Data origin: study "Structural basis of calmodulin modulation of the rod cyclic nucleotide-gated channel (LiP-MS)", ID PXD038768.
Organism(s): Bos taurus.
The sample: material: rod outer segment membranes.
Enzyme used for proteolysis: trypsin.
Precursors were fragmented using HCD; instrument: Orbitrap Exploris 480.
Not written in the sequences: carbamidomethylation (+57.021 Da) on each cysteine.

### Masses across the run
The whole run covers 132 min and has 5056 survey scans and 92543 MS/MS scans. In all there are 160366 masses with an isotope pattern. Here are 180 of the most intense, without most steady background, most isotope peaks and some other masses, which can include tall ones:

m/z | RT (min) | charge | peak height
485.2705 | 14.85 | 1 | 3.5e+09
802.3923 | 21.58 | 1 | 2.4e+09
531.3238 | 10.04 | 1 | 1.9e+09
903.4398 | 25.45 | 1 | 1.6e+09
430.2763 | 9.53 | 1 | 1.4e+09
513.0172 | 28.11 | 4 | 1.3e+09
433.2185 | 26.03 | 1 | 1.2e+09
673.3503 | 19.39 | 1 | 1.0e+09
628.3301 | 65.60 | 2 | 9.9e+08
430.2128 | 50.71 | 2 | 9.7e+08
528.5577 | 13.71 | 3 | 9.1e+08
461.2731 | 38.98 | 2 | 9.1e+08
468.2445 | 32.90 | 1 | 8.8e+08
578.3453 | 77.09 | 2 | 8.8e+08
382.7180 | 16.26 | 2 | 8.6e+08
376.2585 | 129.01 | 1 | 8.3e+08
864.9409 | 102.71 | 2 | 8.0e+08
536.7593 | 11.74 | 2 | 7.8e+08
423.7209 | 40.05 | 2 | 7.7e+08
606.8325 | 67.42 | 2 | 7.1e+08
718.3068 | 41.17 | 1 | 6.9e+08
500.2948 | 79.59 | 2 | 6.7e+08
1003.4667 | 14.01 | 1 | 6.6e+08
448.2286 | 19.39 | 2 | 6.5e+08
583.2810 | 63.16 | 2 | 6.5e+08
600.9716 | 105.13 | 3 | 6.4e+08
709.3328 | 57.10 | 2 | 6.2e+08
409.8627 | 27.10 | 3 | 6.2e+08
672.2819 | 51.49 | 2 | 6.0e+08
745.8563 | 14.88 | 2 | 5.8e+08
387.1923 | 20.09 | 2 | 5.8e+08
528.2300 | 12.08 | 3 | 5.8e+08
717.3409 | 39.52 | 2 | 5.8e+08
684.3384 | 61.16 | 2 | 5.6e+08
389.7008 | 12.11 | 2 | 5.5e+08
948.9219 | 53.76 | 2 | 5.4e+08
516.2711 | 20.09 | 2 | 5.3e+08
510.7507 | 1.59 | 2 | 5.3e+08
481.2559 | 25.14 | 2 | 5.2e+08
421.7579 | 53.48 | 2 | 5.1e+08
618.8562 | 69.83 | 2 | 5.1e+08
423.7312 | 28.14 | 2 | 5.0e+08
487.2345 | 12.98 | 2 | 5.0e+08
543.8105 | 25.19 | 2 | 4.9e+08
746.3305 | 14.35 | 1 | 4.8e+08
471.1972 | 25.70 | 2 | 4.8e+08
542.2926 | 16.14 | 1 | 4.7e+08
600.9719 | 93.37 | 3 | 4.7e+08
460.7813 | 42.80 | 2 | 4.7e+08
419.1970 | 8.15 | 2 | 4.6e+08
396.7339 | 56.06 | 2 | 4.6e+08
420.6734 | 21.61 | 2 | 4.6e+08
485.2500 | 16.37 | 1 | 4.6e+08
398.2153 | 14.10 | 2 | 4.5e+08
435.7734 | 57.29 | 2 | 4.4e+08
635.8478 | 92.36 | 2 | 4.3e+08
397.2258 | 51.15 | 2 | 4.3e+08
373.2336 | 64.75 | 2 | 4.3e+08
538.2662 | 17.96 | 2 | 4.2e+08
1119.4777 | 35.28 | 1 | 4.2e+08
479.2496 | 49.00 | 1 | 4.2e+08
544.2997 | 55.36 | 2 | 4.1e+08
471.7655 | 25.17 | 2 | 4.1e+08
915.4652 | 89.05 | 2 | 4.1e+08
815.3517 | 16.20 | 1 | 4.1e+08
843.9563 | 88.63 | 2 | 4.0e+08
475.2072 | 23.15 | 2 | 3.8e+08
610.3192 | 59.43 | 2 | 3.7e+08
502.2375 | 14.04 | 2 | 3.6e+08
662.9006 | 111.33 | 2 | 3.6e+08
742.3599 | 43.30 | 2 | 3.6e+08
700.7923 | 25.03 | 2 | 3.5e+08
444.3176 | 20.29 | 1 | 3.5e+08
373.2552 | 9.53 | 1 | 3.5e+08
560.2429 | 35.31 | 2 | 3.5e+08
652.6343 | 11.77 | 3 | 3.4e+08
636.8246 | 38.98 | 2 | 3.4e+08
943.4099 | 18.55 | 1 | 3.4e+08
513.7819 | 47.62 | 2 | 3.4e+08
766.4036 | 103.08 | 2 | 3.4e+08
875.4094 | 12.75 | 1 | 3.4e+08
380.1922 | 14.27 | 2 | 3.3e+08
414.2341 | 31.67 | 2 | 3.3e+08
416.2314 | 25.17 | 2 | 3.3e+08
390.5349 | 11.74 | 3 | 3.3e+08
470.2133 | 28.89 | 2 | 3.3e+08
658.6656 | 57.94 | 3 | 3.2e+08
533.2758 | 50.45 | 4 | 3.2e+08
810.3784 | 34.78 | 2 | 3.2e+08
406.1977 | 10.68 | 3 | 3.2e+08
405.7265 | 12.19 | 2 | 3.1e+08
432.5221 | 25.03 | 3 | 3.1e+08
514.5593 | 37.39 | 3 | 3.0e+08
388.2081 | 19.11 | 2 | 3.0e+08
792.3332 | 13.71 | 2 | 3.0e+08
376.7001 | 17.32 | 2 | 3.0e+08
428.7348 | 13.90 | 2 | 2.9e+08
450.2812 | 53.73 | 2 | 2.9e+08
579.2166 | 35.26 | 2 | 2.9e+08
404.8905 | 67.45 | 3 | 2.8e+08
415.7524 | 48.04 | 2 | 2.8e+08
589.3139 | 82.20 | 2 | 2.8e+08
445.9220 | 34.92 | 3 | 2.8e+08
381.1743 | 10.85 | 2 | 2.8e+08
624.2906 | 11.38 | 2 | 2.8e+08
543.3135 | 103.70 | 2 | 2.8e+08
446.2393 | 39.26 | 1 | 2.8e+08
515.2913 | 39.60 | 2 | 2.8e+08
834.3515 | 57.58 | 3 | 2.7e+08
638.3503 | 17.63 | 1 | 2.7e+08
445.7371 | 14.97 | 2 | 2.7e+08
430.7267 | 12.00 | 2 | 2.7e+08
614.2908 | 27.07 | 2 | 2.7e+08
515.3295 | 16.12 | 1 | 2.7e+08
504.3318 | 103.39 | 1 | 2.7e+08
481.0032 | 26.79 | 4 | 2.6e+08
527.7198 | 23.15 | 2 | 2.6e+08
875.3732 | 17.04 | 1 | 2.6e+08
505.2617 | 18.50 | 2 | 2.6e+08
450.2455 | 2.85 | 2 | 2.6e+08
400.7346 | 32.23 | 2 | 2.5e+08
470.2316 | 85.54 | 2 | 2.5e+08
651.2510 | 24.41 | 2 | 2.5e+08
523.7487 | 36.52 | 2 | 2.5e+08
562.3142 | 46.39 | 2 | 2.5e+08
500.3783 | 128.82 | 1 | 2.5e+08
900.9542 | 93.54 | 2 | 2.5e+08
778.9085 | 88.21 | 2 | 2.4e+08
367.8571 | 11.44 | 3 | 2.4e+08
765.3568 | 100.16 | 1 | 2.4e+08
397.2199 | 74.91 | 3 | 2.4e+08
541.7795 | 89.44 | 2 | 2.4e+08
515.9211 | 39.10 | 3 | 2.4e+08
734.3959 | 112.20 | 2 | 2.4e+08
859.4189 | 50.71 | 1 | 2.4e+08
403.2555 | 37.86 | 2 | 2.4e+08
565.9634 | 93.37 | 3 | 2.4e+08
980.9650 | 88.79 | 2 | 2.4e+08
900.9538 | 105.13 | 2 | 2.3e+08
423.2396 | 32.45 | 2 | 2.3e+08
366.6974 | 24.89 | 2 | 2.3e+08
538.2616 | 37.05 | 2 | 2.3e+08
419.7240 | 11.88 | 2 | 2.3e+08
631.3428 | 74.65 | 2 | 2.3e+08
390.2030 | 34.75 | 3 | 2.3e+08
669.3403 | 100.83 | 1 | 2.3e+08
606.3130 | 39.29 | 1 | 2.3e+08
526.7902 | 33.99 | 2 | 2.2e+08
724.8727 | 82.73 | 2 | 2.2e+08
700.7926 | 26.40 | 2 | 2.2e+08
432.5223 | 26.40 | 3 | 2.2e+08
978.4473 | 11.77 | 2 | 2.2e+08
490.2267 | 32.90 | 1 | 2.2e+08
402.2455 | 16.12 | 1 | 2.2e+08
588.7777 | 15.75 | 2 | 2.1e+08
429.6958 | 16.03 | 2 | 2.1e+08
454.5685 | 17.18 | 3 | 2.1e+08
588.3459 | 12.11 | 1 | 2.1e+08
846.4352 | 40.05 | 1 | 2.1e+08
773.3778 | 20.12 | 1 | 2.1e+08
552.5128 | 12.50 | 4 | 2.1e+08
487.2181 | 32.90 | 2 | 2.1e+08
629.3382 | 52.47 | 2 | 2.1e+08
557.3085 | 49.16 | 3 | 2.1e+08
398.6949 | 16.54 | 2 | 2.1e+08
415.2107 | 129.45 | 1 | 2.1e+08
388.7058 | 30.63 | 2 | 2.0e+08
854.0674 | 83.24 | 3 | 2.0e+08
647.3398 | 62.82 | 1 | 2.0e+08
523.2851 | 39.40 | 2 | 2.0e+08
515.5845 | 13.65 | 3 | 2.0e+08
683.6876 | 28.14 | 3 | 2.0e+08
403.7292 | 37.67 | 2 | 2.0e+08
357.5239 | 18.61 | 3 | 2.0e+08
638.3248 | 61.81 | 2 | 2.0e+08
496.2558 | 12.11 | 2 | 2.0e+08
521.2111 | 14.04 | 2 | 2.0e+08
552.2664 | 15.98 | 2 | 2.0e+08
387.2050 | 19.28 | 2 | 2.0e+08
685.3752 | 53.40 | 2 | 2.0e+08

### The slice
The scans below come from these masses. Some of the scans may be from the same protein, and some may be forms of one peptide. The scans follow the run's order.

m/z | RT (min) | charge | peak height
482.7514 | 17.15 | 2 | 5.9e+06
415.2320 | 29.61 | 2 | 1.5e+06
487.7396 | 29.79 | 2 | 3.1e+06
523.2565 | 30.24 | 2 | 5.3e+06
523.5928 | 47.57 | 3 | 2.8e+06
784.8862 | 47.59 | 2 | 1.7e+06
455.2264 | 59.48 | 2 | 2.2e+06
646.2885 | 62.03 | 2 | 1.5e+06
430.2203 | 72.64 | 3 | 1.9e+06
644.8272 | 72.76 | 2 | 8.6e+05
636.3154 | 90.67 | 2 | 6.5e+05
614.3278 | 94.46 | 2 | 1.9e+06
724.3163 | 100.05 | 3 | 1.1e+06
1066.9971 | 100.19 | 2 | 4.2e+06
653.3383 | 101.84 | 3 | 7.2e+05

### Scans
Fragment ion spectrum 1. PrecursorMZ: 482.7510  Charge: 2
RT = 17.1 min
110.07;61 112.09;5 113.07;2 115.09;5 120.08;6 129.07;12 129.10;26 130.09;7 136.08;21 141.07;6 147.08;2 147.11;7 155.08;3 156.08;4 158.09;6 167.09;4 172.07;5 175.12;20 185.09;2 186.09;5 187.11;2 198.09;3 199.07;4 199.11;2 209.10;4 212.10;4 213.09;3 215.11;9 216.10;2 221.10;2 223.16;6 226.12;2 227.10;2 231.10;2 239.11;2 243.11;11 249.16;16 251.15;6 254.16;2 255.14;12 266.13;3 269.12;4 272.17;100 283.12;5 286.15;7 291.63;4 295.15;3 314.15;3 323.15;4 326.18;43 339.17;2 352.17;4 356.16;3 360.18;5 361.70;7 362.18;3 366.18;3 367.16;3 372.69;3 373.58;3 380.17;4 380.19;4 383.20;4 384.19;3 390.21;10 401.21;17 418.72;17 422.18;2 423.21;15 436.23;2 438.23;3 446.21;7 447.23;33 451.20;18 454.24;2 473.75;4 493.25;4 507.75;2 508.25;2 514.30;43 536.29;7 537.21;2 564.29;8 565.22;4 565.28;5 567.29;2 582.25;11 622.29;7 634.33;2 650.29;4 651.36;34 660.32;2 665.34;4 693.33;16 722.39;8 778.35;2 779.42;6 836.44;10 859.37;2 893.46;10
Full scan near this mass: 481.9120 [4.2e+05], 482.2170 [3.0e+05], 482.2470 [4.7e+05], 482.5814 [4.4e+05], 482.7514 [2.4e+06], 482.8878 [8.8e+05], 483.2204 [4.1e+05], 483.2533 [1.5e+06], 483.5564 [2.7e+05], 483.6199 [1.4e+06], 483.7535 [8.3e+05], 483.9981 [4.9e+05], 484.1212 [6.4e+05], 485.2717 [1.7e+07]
Explained peaks: {"imm(H)": 110.07, "imm(R-NH3)": 112.09, "b2": 129.07, "a3": 158.09, "internal GGG": 172.07, "y1": 175.12, "b3": 186.09, "internal EP-CO": 199.11, "internal AH": 209.10, "a4": 215.11, "internal HI-CO": 223.16, "internal EP": 227.10, "b4": 243.11, "internal HI": 251.15, "y2-H2O": 254.16, "y2-NH3": 255.14, "internal GAH": 266.13, "y2": 272.17, "a5": 286.15, "b5": 314.15, "internal GGAH": 323.15, "y5²⁺": 326.18, "y6²⁺": 361.70, "internal HIE": 380.19, "y3-H2O": 383.20, "y3-NH3": 384.19, "y7²⁺": 390.21, "y3": 401.21, "y8²⁺": 418.72, "a6": 423.21, "y9-H2O²⁺": 438.23, "y9²⁺": 447.23, "b6": 451.20, "prec-H2O²⁺": 473.75, "y4": 514.30, "a7": 536.29, "b7": 564.29, "y5-NH3": 634.33, "y5": 651.36, "a8": 665.34, "b8": 693.33, "y6": 722.39, "y7": 779.42, "y8": 836.44, "y9": 893.46}
Candidates, best first:
- AGGGAHIEPR | 99%
Source protein: NADH dehydrogenase [ubiquinone] 1 beta subcomplex subunit 2, mitochondrial (NDUFB2, Q02374)

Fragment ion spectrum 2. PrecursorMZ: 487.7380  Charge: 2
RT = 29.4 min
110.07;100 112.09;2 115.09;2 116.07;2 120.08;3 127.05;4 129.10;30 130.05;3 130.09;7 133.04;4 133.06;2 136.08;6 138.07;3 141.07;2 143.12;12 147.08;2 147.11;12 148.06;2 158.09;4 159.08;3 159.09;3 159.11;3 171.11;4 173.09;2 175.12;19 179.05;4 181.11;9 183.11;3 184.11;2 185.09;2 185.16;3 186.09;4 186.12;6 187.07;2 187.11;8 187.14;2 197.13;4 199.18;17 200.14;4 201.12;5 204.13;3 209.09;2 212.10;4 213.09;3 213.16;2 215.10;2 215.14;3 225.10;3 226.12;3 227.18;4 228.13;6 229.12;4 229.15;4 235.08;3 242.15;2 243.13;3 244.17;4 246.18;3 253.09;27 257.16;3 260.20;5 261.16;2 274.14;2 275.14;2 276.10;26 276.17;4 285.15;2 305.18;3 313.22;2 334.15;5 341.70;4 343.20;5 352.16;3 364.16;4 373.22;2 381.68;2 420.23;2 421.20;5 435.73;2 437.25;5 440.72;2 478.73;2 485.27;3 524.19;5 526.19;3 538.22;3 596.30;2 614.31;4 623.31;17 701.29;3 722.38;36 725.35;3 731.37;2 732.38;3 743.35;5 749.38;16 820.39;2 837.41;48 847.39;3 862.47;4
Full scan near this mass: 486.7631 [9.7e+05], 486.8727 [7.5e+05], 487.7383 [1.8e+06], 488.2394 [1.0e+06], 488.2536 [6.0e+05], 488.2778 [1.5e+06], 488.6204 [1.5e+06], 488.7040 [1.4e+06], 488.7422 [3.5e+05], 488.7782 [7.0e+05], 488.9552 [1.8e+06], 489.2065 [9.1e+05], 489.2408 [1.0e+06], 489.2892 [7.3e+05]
Explained peaks: {"imm(H)": 110.07, "imm(R-NH3)": 112.09, "imm(Y)": 136.08, "y1-NH3": 158.09, "internal GE-CO": 159.08, "y1": 175.12, "internal GE": 187.07, "internal DV-CO": 187.11, "internal DV": 215.10, "a2": 225.10, "b2-H2O": 235.08, "b2": 253.09, "y2-NH3": 257.16, "b3-H2O": 334.15, "b3": 352.16, "y3-NH3": 420.23, "y3": 437.25, "prec-H2O²⁺": 478.73, "b5": 538.22, "y5": 623.31, "b6": 701.29, "y6": 722.38, "y7-NH3": 820.39, "y7": 837.41}
Candidates, best first:
- HDVGEYVR | 99%
Source protein: V-type proton ATPase subunit H (ATP6V1H, O46563)

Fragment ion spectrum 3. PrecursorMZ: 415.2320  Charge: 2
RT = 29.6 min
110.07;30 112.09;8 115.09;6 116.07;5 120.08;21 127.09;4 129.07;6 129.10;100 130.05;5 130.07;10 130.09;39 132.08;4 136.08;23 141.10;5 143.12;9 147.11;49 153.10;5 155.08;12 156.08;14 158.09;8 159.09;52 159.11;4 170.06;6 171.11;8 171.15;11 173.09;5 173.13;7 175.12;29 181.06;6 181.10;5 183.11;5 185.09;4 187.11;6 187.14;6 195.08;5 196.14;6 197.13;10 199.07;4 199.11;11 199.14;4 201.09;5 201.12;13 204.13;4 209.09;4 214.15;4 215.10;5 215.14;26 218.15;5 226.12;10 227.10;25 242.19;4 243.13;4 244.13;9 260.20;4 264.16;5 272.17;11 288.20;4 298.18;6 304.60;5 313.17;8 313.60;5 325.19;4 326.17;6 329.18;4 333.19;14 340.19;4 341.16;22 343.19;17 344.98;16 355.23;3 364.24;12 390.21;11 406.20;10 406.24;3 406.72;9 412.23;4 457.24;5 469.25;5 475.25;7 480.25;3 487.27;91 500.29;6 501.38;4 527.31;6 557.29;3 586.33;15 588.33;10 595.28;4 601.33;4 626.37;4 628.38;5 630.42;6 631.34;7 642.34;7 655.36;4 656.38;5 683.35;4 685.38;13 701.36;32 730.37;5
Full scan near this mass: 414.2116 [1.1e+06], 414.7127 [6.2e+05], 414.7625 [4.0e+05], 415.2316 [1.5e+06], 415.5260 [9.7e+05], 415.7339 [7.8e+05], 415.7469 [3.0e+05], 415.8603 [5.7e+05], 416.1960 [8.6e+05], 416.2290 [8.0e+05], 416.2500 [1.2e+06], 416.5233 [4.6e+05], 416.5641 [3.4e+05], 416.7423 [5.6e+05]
Explained peaks: {"y1-H2O": 129.10, "y1-NH3": 130.09, "y1": 147.11, "imm(W)": 159.09, "b2-H2O": 226.12, "b2-NH3": 227.10, "b2": 244.13, "b3-H2O": 325.19, "b3-NH3": 326.17, "y2": 333.19, "internal PGW": 341.16, "b3": 343.19, "y3": 390.21, "prec-NH3²⁺": 406.72, "b5-NH3": 480.25, "y4": 487.27, "y5": 586.33, "a6": 655.36, "b6": 683.35, "y6": 701.36}
Candidates, best first:
- KDVPGWK | 99%
Source protein: NADH dehydrogenase [ubiquinone] 1 alpha subcomplex subunit 13 (NDUFA13, Q95KV7)

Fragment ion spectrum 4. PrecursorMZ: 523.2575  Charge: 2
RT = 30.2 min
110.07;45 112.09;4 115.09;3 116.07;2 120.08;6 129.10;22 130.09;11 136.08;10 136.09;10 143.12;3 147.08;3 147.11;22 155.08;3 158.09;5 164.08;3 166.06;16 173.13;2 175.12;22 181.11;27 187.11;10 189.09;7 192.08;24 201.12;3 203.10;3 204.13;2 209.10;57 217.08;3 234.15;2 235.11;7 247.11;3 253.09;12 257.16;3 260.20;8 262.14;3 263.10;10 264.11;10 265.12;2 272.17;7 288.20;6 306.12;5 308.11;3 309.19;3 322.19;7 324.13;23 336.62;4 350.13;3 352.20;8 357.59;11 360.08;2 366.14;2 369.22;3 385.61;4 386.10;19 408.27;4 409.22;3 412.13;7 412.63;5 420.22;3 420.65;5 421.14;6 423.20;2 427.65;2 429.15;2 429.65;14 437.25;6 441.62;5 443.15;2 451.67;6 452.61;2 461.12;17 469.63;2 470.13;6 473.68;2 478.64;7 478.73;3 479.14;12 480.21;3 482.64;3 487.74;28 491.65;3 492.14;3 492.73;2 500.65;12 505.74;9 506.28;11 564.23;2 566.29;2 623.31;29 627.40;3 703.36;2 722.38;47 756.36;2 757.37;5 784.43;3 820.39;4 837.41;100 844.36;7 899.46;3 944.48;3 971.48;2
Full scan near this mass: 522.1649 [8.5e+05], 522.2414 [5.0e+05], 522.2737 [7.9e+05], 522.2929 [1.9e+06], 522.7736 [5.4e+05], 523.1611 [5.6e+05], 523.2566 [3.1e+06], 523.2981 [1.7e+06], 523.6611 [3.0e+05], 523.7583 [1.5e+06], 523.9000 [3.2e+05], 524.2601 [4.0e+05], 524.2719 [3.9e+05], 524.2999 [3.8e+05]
Compared with scan 2, this peptide measures about 71.04 Da heavier. Shared peaks include scan 2's y1, y3, y5, y6 and y7. Shifted by that mass: that scan's b2 to 324.13 (b3 here), b3 to 423.20 (b4 here).
Explained peaks: {"imm(H)": 110.07, "imm(R-NH3)": 112.09, "imm(Y)": 136.08, "y1-NH3": 158.09, "y1": 175.12, "a2": 181.11, "b2": 209.10, "internal HD": 253.09, "y2-NH3": 257.16, "b3-H2O": 306.12, "b3": 324.13, "internal GEY": 350.13, "y3-NH3": 420.22, "b4": 423.20, "y3": 437.25, "y8-H2O²⁺": 478.73, "y8²⁺": 487.74, "y4": 566.29, "y5": 623.31, "y6": 722.38, "y7-NH3": 820.39, "y7": 837.41}
Candidates, best first:
- AHDVGEYVR | 99%
Source protein: V-type proton ATPase subunit H (ATP6V1H, O46563)

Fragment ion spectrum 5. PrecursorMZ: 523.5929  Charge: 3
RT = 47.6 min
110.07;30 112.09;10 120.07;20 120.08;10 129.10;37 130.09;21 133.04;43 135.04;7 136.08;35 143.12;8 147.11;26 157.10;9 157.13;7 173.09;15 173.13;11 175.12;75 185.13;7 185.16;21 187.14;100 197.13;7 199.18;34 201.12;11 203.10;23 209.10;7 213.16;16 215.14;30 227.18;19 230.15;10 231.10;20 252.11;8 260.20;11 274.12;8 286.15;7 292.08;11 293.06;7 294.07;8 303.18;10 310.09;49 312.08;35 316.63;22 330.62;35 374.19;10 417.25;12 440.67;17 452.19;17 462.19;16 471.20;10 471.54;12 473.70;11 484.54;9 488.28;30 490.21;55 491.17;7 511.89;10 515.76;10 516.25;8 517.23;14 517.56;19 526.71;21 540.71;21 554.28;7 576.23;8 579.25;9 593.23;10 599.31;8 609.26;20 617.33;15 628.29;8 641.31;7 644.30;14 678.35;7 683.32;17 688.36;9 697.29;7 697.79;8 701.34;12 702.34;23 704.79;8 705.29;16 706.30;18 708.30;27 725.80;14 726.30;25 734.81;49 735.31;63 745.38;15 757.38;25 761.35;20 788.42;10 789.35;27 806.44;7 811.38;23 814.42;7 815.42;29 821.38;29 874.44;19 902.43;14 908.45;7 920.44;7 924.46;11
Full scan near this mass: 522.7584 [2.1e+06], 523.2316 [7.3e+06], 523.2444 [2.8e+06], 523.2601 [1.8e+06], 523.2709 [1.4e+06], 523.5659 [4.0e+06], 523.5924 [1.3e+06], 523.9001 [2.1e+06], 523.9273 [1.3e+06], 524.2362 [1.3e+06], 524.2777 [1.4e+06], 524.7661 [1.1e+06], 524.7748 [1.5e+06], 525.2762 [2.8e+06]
Explained peaks: {"imm(H)": 110.07, "imm(R-NH3)": 112.09, "y1": 175.12, "a2": 187.14, "b2-H2O": 197.13, "b2": 215.14, "y2-NH3": 286.15, "y2": 303.18, "y4": 554.28, "y10²⁺": 628.29, "y5": 683.32, "y6": 811.38, "y7": 924.46}
Candidates, best first:
- TLVDDTLQENHQR | 95%
Source protein: V-type proton ATPase subunit H (ATP6V1H, O46563)

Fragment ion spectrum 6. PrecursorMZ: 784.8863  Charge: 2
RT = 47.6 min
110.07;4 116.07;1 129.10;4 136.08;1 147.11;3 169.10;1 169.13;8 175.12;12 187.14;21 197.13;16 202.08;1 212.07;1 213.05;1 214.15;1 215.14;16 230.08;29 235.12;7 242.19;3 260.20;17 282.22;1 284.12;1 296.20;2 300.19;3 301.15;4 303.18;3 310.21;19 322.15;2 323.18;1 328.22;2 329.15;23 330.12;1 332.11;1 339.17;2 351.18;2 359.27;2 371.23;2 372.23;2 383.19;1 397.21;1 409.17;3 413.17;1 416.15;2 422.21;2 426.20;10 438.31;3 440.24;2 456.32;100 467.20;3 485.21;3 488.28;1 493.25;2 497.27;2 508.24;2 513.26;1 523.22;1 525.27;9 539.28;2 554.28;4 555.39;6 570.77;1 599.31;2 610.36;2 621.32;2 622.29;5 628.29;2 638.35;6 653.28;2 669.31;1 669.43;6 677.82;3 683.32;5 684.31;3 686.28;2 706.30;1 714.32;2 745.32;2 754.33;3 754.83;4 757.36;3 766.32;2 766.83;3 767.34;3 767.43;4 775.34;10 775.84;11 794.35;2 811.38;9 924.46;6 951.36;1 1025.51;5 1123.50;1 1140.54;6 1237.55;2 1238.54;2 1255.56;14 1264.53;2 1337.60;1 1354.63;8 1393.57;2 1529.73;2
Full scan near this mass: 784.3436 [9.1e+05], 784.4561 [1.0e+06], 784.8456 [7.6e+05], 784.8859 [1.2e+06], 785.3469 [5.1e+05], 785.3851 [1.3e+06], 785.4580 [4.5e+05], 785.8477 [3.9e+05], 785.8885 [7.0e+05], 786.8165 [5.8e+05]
The same neutral mass as scan 5, at another charge and at about the same time. Recurring here: scan 5's b2, y1, y2, y4, y5, y6, y7 and y10²⁺.
Explained peaks: {"imm(H)": 110.07, "y1": 175.12, "a2": 187.14, "b2-H2O": 197.13, "b2": 215.14, "b3-H2O": 296.20, "y2": 303.18, "internal DDT": 332.11, "y3": 440.24, "y8²⁺": 513.26, "y4": 554.28, "y9²⁺": 570.77, "y10²⁺": 628.29, "y11-NH3²⁺": 669.31, "y11²⁺": 677.82, "y5": 683.32, "y6-NH3": 794.35, "y6": 811.38, "y7": 924.46, "y8": 1025.51, "y9-NH3": 1123.50, "y9": 1140.54, "y10-H2O": 1237.55, "y10-NH3": 1238.54, "y10": 1255.56, "y11-NH3": 1337.60, "y11": 1354.63}
Candidates, best first:
- TLVDDTLQENHQR | 99%
Source protein: V-type proton ATPase subunit H (ATP6V1H, O46563)

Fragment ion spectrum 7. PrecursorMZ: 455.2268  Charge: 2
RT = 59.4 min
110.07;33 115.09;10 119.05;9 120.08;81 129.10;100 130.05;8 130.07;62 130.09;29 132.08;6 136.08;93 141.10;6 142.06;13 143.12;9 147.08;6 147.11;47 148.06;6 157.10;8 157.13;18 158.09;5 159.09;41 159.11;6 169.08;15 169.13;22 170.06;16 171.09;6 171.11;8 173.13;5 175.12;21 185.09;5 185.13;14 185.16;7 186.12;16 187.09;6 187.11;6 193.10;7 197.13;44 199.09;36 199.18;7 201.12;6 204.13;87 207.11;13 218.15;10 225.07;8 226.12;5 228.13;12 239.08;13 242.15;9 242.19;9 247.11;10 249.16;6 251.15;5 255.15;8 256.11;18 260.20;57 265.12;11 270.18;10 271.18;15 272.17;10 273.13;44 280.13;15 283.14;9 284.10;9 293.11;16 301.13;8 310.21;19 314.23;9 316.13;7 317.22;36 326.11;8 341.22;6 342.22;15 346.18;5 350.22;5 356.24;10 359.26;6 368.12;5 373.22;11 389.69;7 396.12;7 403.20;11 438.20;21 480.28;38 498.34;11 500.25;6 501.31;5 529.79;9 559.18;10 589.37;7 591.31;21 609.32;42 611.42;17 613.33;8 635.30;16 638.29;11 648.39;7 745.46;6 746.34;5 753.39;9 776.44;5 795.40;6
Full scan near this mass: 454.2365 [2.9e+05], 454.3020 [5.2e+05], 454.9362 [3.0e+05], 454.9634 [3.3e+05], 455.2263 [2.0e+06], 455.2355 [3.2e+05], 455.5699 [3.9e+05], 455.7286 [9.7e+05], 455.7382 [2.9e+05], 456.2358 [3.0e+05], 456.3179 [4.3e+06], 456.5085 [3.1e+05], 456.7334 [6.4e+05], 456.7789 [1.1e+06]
Explained peaks: {"y1-H2O": 129.10, "y1-NH3": 130.09, "imm(Y)": 136.08, "y1": 147.11, "imm(W)": 159.09, "y2-H2O": 186.12, "y2-NH3": 187.11, "y2": 204.13, "a2": 273.13, "b2-NH3": 284.10, "b2": 301.13, "y3": 317.22, "y6-NH3²⁺": 389.69, "y4": 480.28, "y5-H2O": 591.31, "y5": 609.32, "y6": 795.40}
Candidates, best first:
- NWEYLGK | 99%
Source protein: V-type proton ATPase subunit H (ATP6V1H, O46563)

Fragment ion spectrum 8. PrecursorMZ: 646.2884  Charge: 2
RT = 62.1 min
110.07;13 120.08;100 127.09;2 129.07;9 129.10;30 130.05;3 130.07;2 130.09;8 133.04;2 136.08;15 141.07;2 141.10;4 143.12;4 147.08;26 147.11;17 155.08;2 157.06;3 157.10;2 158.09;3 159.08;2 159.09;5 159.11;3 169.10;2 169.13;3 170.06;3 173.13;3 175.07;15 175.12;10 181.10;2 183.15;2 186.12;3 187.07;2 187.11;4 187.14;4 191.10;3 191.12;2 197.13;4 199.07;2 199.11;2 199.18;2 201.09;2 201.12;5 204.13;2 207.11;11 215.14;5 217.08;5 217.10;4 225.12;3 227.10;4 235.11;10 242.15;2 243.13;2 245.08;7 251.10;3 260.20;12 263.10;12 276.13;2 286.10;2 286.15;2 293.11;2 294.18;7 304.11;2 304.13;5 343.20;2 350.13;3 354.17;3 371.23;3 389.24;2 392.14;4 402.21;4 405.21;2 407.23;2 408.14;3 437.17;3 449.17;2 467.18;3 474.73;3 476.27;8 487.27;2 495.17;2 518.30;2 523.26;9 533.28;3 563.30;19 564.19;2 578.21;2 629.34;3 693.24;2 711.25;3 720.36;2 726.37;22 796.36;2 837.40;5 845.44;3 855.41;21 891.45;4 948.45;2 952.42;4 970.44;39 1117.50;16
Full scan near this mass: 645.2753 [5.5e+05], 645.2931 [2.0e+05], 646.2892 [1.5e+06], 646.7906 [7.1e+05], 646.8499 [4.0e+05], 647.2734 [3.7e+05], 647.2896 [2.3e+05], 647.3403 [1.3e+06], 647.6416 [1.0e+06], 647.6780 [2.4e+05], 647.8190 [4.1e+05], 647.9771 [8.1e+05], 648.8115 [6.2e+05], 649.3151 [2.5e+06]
Explained peaks: {"imm(F)": 120.08, "y1-H2O": 129.10, "y1-NH3": 130.09, "imm(Y)": 136.08, "a2": 147.08, "y1": 147.11, "b2-H2O": 157.06, "b2": 175.07, "internal SE-H2O": 199.07, "internal SF-CO": 207.11, "internal EL-CO": 215.14, "internal SE": 217.08, "internal SF-H2O": 217.10, "internal EL-H2O": 225.12, "internal SF": 235.11, "internal EL": 243.13, "internal DE": 245.08, "internal YS": 251.10, "y2": 260.20, "internal FD": 263.10, "internal SSE-H2O": 286.10, "internal EY": 293.11, "internal SSE": 304.11, "b3-H2O": 304.13, "internal SFD": 350.13, "y3-H2O": 371.23, "y3": 389.24, "internal FDE": 392.14, "internal DEY": 408.14, "b4": 437.17, "internal EYSS": 467.18, "y4": 476.27, "internal DEYS": 495.17, "y5": 563.30, "y6": 726.37, "y7-H2O": 837.40, "y7": 855.41, "y8-H2O": 952.42, "y8": 970.44, "y9": 1117.50}
Candidates, best first:
- SSFDEYSSELK | 99%
Source protein: V-type proton ATPase subunit H (ATP6V1H, O46563)

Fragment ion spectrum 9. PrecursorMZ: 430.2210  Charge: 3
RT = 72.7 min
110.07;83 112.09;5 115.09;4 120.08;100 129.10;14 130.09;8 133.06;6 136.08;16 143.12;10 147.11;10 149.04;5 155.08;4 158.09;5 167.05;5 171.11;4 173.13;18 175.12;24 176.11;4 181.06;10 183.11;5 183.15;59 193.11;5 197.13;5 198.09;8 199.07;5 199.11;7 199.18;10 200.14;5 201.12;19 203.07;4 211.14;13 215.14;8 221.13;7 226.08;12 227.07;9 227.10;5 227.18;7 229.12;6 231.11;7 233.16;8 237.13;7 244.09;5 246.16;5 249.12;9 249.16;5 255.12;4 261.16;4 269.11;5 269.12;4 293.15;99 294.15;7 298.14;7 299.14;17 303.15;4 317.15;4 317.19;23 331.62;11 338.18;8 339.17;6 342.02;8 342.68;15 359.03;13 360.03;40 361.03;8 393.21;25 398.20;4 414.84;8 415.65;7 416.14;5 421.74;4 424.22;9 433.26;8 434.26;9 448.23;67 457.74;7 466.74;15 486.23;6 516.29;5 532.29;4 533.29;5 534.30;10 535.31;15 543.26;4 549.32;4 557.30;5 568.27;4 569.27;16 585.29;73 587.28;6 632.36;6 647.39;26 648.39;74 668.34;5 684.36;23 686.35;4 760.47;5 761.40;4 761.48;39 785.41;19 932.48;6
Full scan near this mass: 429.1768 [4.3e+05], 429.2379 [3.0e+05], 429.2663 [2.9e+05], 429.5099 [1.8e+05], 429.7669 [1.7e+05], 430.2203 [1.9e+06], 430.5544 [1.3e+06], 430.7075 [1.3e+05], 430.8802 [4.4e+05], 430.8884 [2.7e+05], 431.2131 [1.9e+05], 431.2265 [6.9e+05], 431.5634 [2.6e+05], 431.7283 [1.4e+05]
Explained peaks: {"imm(H)": 110.07, "imm(R-NH3)": 112.09, "imm(F)": 120.08, "y1-NH3": 158.09, "internal TV-CO": 173.13, "y1": 175.12, "internal TV-H2O": 183.11, "internal TV": 201.12, "internal FT-CO": 221.13, "b2-H2O": 226.08, "b2-NH3": 227.07, "internal DL": 229.12, "internal FT-H2O": 231.11, "internal LF-CO": 233.16, "internal VH": 237.13, "b2": 244.09, "y2": 246.16, "internal FT": 249.12, "internal LF": 261.16, "internal HM": 269.11, "y5²⁺": 293.15, "y3": 317.19, "internal TVH": 338.18, "b3-H2O": 339.17, "y6²⁺": 342.68, "y7²⁺": 393.21, "prec-H2O³⁺": 424.22, "y4": 448.23, "y8-H2O²⁺": 457.74, "y8²⁺": 466.74, "b4-H2O": 486.23, "y5-NH3": 568.27, "y5": 585.29, "b5-H2O": 587.28, "y6": 684.36, "b6-H2O": 686.35, "y7": 785.41, "y8": 932.48}
Candidates, best first:
- QDLFTVHMAAR | 99%
Source protein: V-type proton ATPase subunit H (ATP6V1H, O46563)

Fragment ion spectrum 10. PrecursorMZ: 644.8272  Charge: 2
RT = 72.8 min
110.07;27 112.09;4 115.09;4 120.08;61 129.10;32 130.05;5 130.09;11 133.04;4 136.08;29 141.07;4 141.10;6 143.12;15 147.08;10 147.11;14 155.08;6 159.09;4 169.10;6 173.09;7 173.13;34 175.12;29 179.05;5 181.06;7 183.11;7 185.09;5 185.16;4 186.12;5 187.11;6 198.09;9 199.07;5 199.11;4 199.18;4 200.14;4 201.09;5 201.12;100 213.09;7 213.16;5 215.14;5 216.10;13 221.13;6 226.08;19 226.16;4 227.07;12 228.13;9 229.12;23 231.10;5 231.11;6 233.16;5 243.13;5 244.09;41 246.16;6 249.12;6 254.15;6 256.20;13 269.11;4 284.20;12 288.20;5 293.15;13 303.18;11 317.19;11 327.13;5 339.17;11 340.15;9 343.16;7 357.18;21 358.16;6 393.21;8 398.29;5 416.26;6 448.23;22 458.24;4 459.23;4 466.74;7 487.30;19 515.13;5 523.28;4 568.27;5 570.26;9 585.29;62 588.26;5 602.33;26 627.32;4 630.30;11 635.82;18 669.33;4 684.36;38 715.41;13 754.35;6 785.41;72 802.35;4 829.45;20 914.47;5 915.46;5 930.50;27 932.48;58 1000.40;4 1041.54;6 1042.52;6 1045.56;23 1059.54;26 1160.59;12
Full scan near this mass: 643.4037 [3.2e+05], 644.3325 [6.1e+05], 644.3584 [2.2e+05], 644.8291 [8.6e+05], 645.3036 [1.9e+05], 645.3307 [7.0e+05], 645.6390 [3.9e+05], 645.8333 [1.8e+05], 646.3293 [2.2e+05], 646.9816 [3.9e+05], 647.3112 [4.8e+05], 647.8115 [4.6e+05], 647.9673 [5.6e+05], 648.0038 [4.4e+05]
Same neutral mass as scan 9, in a different charge state and at about the same time. Recurring here: scan 9's y4, y5, y5²⁺, y6, y7, y7²⁺, y8 and y8²⁺.
Explained peaks: {"imm(H)": 110.07, "imm(R-NH3)": 112.09, "imm(F)": 120.08, "internal TV-CO": 173.13, "y1": 175.12, "internal TV-H2O": 183.11, "internal TV": 201.12, "a2": 216.10, "internal FT-CO": 221.13, "b2-H2O": 226.08, "b2-NH3": 227.07, "internal DL": 229.12, "internal FT-H2O": 231.11, "b2": 244.09, "y2": 246.16, "internal FT": 249.12, "internal HM": 269.11, "y5²⁺": 293.15, "y3": 317.19, "b3-H2O": 339.17, "b3-NH3": 340.15, "b3": 357.18, "y7²⁺": 393.21, "y4": 448.23, "y8²⁺": 466.74, "y9²⁺": 523.28, "y5-NH3": 568.27, "y5": 585.29, "b5-NH3": 588.26, "prec-H2O²⁺": 635.82, "y6": 684.36, "y7": 785.41, "y8-H2O": 914.47, "y8-NH3": 915.46, "y8": 932.48, "y9": 1045.56, "y10": 1160.59}
Candidates, best first:
- QDLFTVHMAAR | 99%
Source protein: V-type proton ATPase subunit H (ATP6V1H, O46563)

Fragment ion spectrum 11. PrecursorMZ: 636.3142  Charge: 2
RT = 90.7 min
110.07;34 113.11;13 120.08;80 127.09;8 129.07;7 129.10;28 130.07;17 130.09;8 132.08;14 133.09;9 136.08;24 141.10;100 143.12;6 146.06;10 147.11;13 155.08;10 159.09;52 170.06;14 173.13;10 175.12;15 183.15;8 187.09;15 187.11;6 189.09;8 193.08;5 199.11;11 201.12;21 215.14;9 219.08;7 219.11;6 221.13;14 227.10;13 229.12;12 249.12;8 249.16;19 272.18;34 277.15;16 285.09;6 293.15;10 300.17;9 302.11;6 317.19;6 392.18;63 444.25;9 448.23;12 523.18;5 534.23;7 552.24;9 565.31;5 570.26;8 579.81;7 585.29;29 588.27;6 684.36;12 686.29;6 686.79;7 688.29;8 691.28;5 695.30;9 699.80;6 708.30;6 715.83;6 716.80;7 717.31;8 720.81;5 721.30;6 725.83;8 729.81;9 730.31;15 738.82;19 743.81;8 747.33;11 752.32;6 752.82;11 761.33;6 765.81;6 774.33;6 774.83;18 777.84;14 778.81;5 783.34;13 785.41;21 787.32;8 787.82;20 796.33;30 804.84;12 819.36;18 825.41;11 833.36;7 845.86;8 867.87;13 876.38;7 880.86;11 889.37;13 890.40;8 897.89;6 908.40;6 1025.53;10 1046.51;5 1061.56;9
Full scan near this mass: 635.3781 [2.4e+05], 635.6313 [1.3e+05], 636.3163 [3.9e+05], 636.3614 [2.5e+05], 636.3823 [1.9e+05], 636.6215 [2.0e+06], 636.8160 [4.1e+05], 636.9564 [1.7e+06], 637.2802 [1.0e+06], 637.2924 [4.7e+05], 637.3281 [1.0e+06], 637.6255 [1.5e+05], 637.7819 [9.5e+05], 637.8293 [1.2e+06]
Against scan 10, this peptide measures about 17.03 Da lighter. The peaks in common include scan 10's y1, y3, y4, y5, y5²⁺, y6 and y7.
Explained peaks: {"imm(H)": 110.07, "imm(F)": 120.08, "y1": 175.12, "y5²⁺": 293.15, "y3": 317.19, "y4": 448.23, "b5-H2O": 570.26, "y5": 585.29, "b5": 588.27, "y6": 684.36, "y7": 785.41}
Candidates, best first:
- [Gln->pyro-Glu]-QDLFTVHMAAR | 99%
Source protein: V-type proton ATPase subunit H (ATP6V1H, O46563)

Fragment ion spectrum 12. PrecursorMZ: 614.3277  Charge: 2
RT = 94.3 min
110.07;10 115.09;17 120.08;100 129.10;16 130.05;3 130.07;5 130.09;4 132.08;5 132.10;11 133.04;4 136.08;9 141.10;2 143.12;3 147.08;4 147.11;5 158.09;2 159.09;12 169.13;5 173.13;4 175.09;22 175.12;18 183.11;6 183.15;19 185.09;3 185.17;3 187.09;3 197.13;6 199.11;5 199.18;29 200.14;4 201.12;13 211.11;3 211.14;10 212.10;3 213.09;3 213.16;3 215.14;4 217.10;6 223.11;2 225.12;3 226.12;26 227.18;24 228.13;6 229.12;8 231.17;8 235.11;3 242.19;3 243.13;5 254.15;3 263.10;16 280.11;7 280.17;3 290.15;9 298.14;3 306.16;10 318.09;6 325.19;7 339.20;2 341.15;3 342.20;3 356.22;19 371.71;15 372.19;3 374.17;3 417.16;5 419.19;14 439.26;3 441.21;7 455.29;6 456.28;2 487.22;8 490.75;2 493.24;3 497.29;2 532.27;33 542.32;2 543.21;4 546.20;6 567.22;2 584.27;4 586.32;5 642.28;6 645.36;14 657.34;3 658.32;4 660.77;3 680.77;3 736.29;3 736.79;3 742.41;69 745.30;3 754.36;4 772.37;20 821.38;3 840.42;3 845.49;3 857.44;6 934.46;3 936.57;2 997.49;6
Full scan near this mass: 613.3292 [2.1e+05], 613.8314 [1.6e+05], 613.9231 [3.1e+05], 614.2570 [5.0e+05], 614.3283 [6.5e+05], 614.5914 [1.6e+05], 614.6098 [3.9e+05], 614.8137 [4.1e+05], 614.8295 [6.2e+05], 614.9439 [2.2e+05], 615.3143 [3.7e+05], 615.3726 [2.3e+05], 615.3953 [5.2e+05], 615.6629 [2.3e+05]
Explained peaks: {"y1": 132.10, "a2": 199.18, "y2-H2O": 213.16, "b2": 227.18, "y2": 231.17, "y3-NH3": 342.20, "b3": 356.22, "y4-NH3": 439.26, "b4": 455.29, "y4": 456.28, "b5": 542.32, "b6": 657.34, "b7-H2O": 754.36, "b7": 772.37, "b9": 997.49}
Candidates, best first:
- LLEVSDDPQVL | 99%
Source protein: V-type proton ATPase subunit H (ATP6V1H, O46563)

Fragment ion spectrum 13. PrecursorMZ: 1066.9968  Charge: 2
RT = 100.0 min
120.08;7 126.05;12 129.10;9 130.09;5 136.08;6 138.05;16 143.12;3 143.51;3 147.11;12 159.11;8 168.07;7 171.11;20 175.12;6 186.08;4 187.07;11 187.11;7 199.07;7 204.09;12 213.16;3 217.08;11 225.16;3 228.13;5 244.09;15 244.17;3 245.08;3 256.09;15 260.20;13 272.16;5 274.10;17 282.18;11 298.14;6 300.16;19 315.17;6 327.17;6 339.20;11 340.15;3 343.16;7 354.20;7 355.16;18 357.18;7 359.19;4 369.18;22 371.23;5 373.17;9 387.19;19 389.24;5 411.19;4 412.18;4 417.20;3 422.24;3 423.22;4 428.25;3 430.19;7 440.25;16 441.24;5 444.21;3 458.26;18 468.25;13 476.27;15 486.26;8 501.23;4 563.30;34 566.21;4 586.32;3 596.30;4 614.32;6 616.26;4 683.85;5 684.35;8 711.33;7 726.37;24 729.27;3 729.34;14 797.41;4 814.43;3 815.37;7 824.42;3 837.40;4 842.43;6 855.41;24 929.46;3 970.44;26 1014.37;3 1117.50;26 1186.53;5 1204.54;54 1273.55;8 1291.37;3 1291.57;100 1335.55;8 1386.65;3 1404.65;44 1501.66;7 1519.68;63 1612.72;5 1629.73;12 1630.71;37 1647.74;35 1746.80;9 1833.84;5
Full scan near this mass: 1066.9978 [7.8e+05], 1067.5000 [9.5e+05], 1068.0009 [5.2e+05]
Against scan 8, this peptide measures about 841.42 Da heavier. The peaks in common include that scan's y2, y3, y4, y5, y6, y7, y8 and y9.
Explained peaks: {"imm(F)": 120.08, "y1-H2O": 129.10, "y1-NH3": 130.09, "imm(Y)": 136.08, "a2": 143.12, "y1": 147.11, "internal SV-CO": 159.11, "b2": 171.11, "internal GE": 187.07, "internal SV": 187.11, "internal ES-H2O": 199.07, "internal ES": 217.08, "internal VQ": 228.13, "internal QD": 244.09, "internal DE": 245.08, "internal GES-H2O": 256.09, "y2": 260.20, "a3": 272.16, "internal GES": 274.10, "b3": 300.16, "internal SVQ": 315.17, "internal VQD": 343.16, "internal QDL": 357.18, "a4": 359.19, "b4-H2O": 369.18, "y3-H2O": 371.23, "internal GESV": 373.17, "b4": 387.19, "y3": 389.24, "internal SSEL": 417.20, "internal SVQD": 430.19, "internal ESVQ": 444.21, "y4-H2O": 458.26, "b5-H2O": 468.25, "y4": 476.27, "b5": 486.26, "y5": 563.30, "a6": 586.32, "b6-H2O": 596.30, "b6": 614.32, "b7-H2O": 711.33, "y6": 726.37, "b7": 729.34, "a8": 814.43, "y14-H2O²⁺": 815.37, "b8-H2O": 824.42, "y7-H2O": 837.40, "b8": 842.43, "y7": 855.41, "b9": 929.46, "y8": 970.44, "y9": 1117.50, "y10-H2O": 1186.53, "y10": 1204.54, "y11-H2O": 1273.55, "y11": 1291.57, "y12-H2O": 1386.65, "y12": 1404.65, "y13-H2O": 1501.66, "y13": 1519.68, "y14-H2O": 1629.73, "y14-NH3": 1630.71, "y14": 1647.74, "y15": 1746.80, "y16": 1833.84}
Candidates, best first:
- LGESVQDLSSFDEYSSELK | 99%
Source protein: V-type proton ATPase subunit H (ATP6V1H, O46563)

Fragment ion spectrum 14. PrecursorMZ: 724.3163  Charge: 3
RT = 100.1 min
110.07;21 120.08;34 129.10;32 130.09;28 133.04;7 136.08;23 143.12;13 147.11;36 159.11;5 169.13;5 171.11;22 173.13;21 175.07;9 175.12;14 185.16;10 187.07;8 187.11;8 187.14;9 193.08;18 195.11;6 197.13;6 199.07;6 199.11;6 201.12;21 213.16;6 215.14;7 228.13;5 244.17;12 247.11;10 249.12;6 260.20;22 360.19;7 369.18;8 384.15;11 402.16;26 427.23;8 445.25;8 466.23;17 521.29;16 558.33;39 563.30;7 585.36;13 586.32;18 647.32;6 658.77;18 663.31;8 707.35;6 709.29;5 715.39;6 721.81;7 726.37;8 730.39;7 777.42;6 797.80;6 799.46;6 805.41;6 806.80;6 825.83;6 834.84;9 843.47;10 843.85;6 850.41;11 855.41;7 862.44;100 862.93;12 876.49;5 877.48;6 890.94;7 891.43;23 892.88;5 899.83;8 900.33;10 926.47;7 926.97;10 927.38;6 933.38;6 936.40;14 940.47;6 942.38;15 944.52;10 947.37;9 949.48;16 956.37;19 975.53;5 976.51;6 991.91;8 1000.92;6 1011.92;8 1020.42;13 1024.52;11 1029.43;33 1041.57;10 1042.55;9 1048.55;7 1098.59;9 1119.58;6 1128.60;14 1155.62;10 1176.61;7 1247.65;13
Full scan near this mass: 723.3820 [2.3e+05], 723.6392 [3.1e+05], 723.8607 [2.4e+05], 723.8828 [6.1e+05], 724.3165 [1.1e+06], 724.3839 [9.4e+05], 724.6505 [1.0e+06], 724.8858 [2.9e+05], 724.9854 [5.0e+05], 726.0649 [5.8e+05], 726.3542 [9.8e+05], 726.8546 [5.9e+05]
Compared with scan 13, this peptide measures about 37.95 Da heavier. Shared peaks include scan 13's b2, y1, y2, y5, y6 and y7.
Explained peaks: {"imm(F)": 120.08, "y1-H2O": 129.10, "y1-NH3": 130.09, "imm(Y)": 136.08, "a2": 143.12, "y1": 147.11, "b2": 171.11, "y2": 260.20, "b4-H2O": 369.18, "y5": 563.30, "y6": 726.37, "y14-NH3²⁺": 834.84, "y7": 855.41, "y15²⁺": 892.88, "y16²⁺": 936.40, "y17-H2O²⁺": 991.91, "y17²⁺": 1000.92, "y18-H2O²⁺": 1020.42, "y18²⁺": 1029.43}
Candidates, best first:
- LGESVQDLSSFDEYSSELK and a calcium ion in place of two protons (+37.947 Da), position not fixed by the fragments | 90%
Source protein: V-type proton ATPase subunit H (ATP6V1H, O46563)

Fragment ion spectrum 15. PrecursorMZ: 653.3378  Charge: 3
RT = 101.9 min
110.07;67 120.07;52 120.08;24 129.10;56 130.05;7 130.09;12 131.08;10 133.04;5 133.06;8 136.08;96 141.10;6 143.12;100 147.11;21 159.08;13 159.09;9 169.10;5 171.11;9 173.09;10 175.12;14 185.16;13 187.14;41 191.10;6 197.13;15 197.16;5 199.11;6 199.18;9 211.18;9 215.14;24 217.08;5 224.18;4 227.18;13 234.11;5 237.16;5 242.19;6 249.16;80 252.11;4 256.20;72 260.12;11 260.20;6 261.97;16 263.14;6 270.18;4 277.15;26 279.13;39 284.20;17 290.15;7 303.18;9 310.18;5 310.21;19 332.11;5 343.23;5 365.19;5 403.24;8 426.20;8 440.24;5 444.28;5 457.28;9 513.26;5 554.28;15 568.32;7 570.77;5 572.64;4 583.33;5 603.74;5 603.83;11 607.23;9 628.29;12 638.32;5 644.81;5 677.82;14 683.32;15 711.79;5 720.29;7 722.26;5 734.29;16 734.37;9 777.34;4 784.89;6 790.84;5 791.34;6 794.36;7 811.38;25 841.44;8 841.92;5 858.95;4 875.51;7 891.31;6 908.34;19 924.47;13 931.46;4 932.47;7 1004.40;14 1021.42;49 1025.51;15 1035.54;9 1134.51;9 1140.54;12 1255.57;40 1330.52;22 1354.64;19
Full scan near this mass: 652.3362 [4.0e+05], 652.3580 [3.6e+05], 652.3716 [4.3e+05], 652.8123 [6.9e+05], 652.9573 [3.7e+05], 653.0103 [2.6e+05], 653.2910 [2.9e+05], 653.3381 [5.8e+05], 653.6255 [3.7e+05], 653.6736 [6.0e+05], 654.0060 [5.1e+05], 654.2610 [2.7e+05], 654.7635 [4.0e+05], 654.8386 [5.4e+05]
Against scan 6, the neutral mass is about 389.23 Da heavier. The peaks in common include that scan's y8, y8²⁺, y9, y9²⁺, y10, y10²⁺, y11 and y11²⁺.
Explained peaks: {"imm(H)": 110.07, "imm(Y)": 136.08, "y1": 175.12, "a2": 249.16, "b2": 277.15, "y2": 303.18, "internal DDT": 332.11, "y3": 440.24, "y8²⁺": 513.26, "y4": 554.28, "y9²⁺": 570.77, "y10²⁺": 628.29, "y11²⁺": 677.82, "y5": 683.32, "y12²⁺": 734.37, "y13²⁺": 784.89, "y6-NH3": 794.36, "y6": 811.38, "y14²⁺": 841.44, "y7": 924.47, "y8": 1025.51, "y9": 1140.54, "y10": 1255.57, "y11": 1354.64}
Candidates, best first:
- YILTLVDDTLQENHQR | 99%
Source protein: V-type proton ATPase subunit H (ATP6V1H, O46563)

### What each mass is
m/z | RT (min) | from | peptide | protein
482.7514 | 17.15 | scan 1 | AGGGAHIEPR | NDUFB2
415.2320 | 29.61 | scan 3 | KDVPGWK | NDUFA13
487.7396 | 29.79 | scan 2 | HDVGEYVR | ATP6V1H
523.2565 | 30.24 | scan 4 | AHDVGEYVR | ATP6V1H
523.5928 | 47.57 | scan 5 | TLVDDTLQENHQR | ATP6V1H
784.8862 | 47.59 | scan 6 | TLVDDTLQENHQR | ATP6V1H
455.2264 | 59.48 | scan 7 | NWEYLGK | ATP6V1H
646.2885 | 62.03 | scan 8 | SSFDEYSSELK | ATP6V1H
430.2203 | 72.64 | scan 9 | QDLFTVHMAAR | ATP6V1H
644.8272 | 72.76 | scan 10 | QDLFTVHMAAR | ATP6V1H
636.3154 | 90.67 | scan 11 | [Gln->pyro-Glu]-QDLFTVHMAAR | ATP6V1H
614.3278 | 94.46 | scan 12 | LLEVSDDPQVL | ATP6V1H
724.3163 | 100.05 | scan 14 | LGESVQDLSSFDEYSSELK plus a calcium ion in place of two protons (+37.947 Da), site not determined | ATP6V1H
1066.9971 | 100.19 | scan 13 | LGESVQDLSSFDEYSSELK | ATP6V1H
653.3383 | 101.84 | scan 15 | YILTLVDDTLQENHQR | ATP6V1H

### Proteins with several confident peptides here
- Scans 2, 4, 5, 6, 7, 8, 9, 10, 11, 12, 13, 14 and 15: 9 peptides of V-type proton ATPase subunit H (ATP6V1H, O46563). These scans cover residues 92-107, 133-143, 342-360, 397-407, 411-419 and 463-469 of its 483 residues.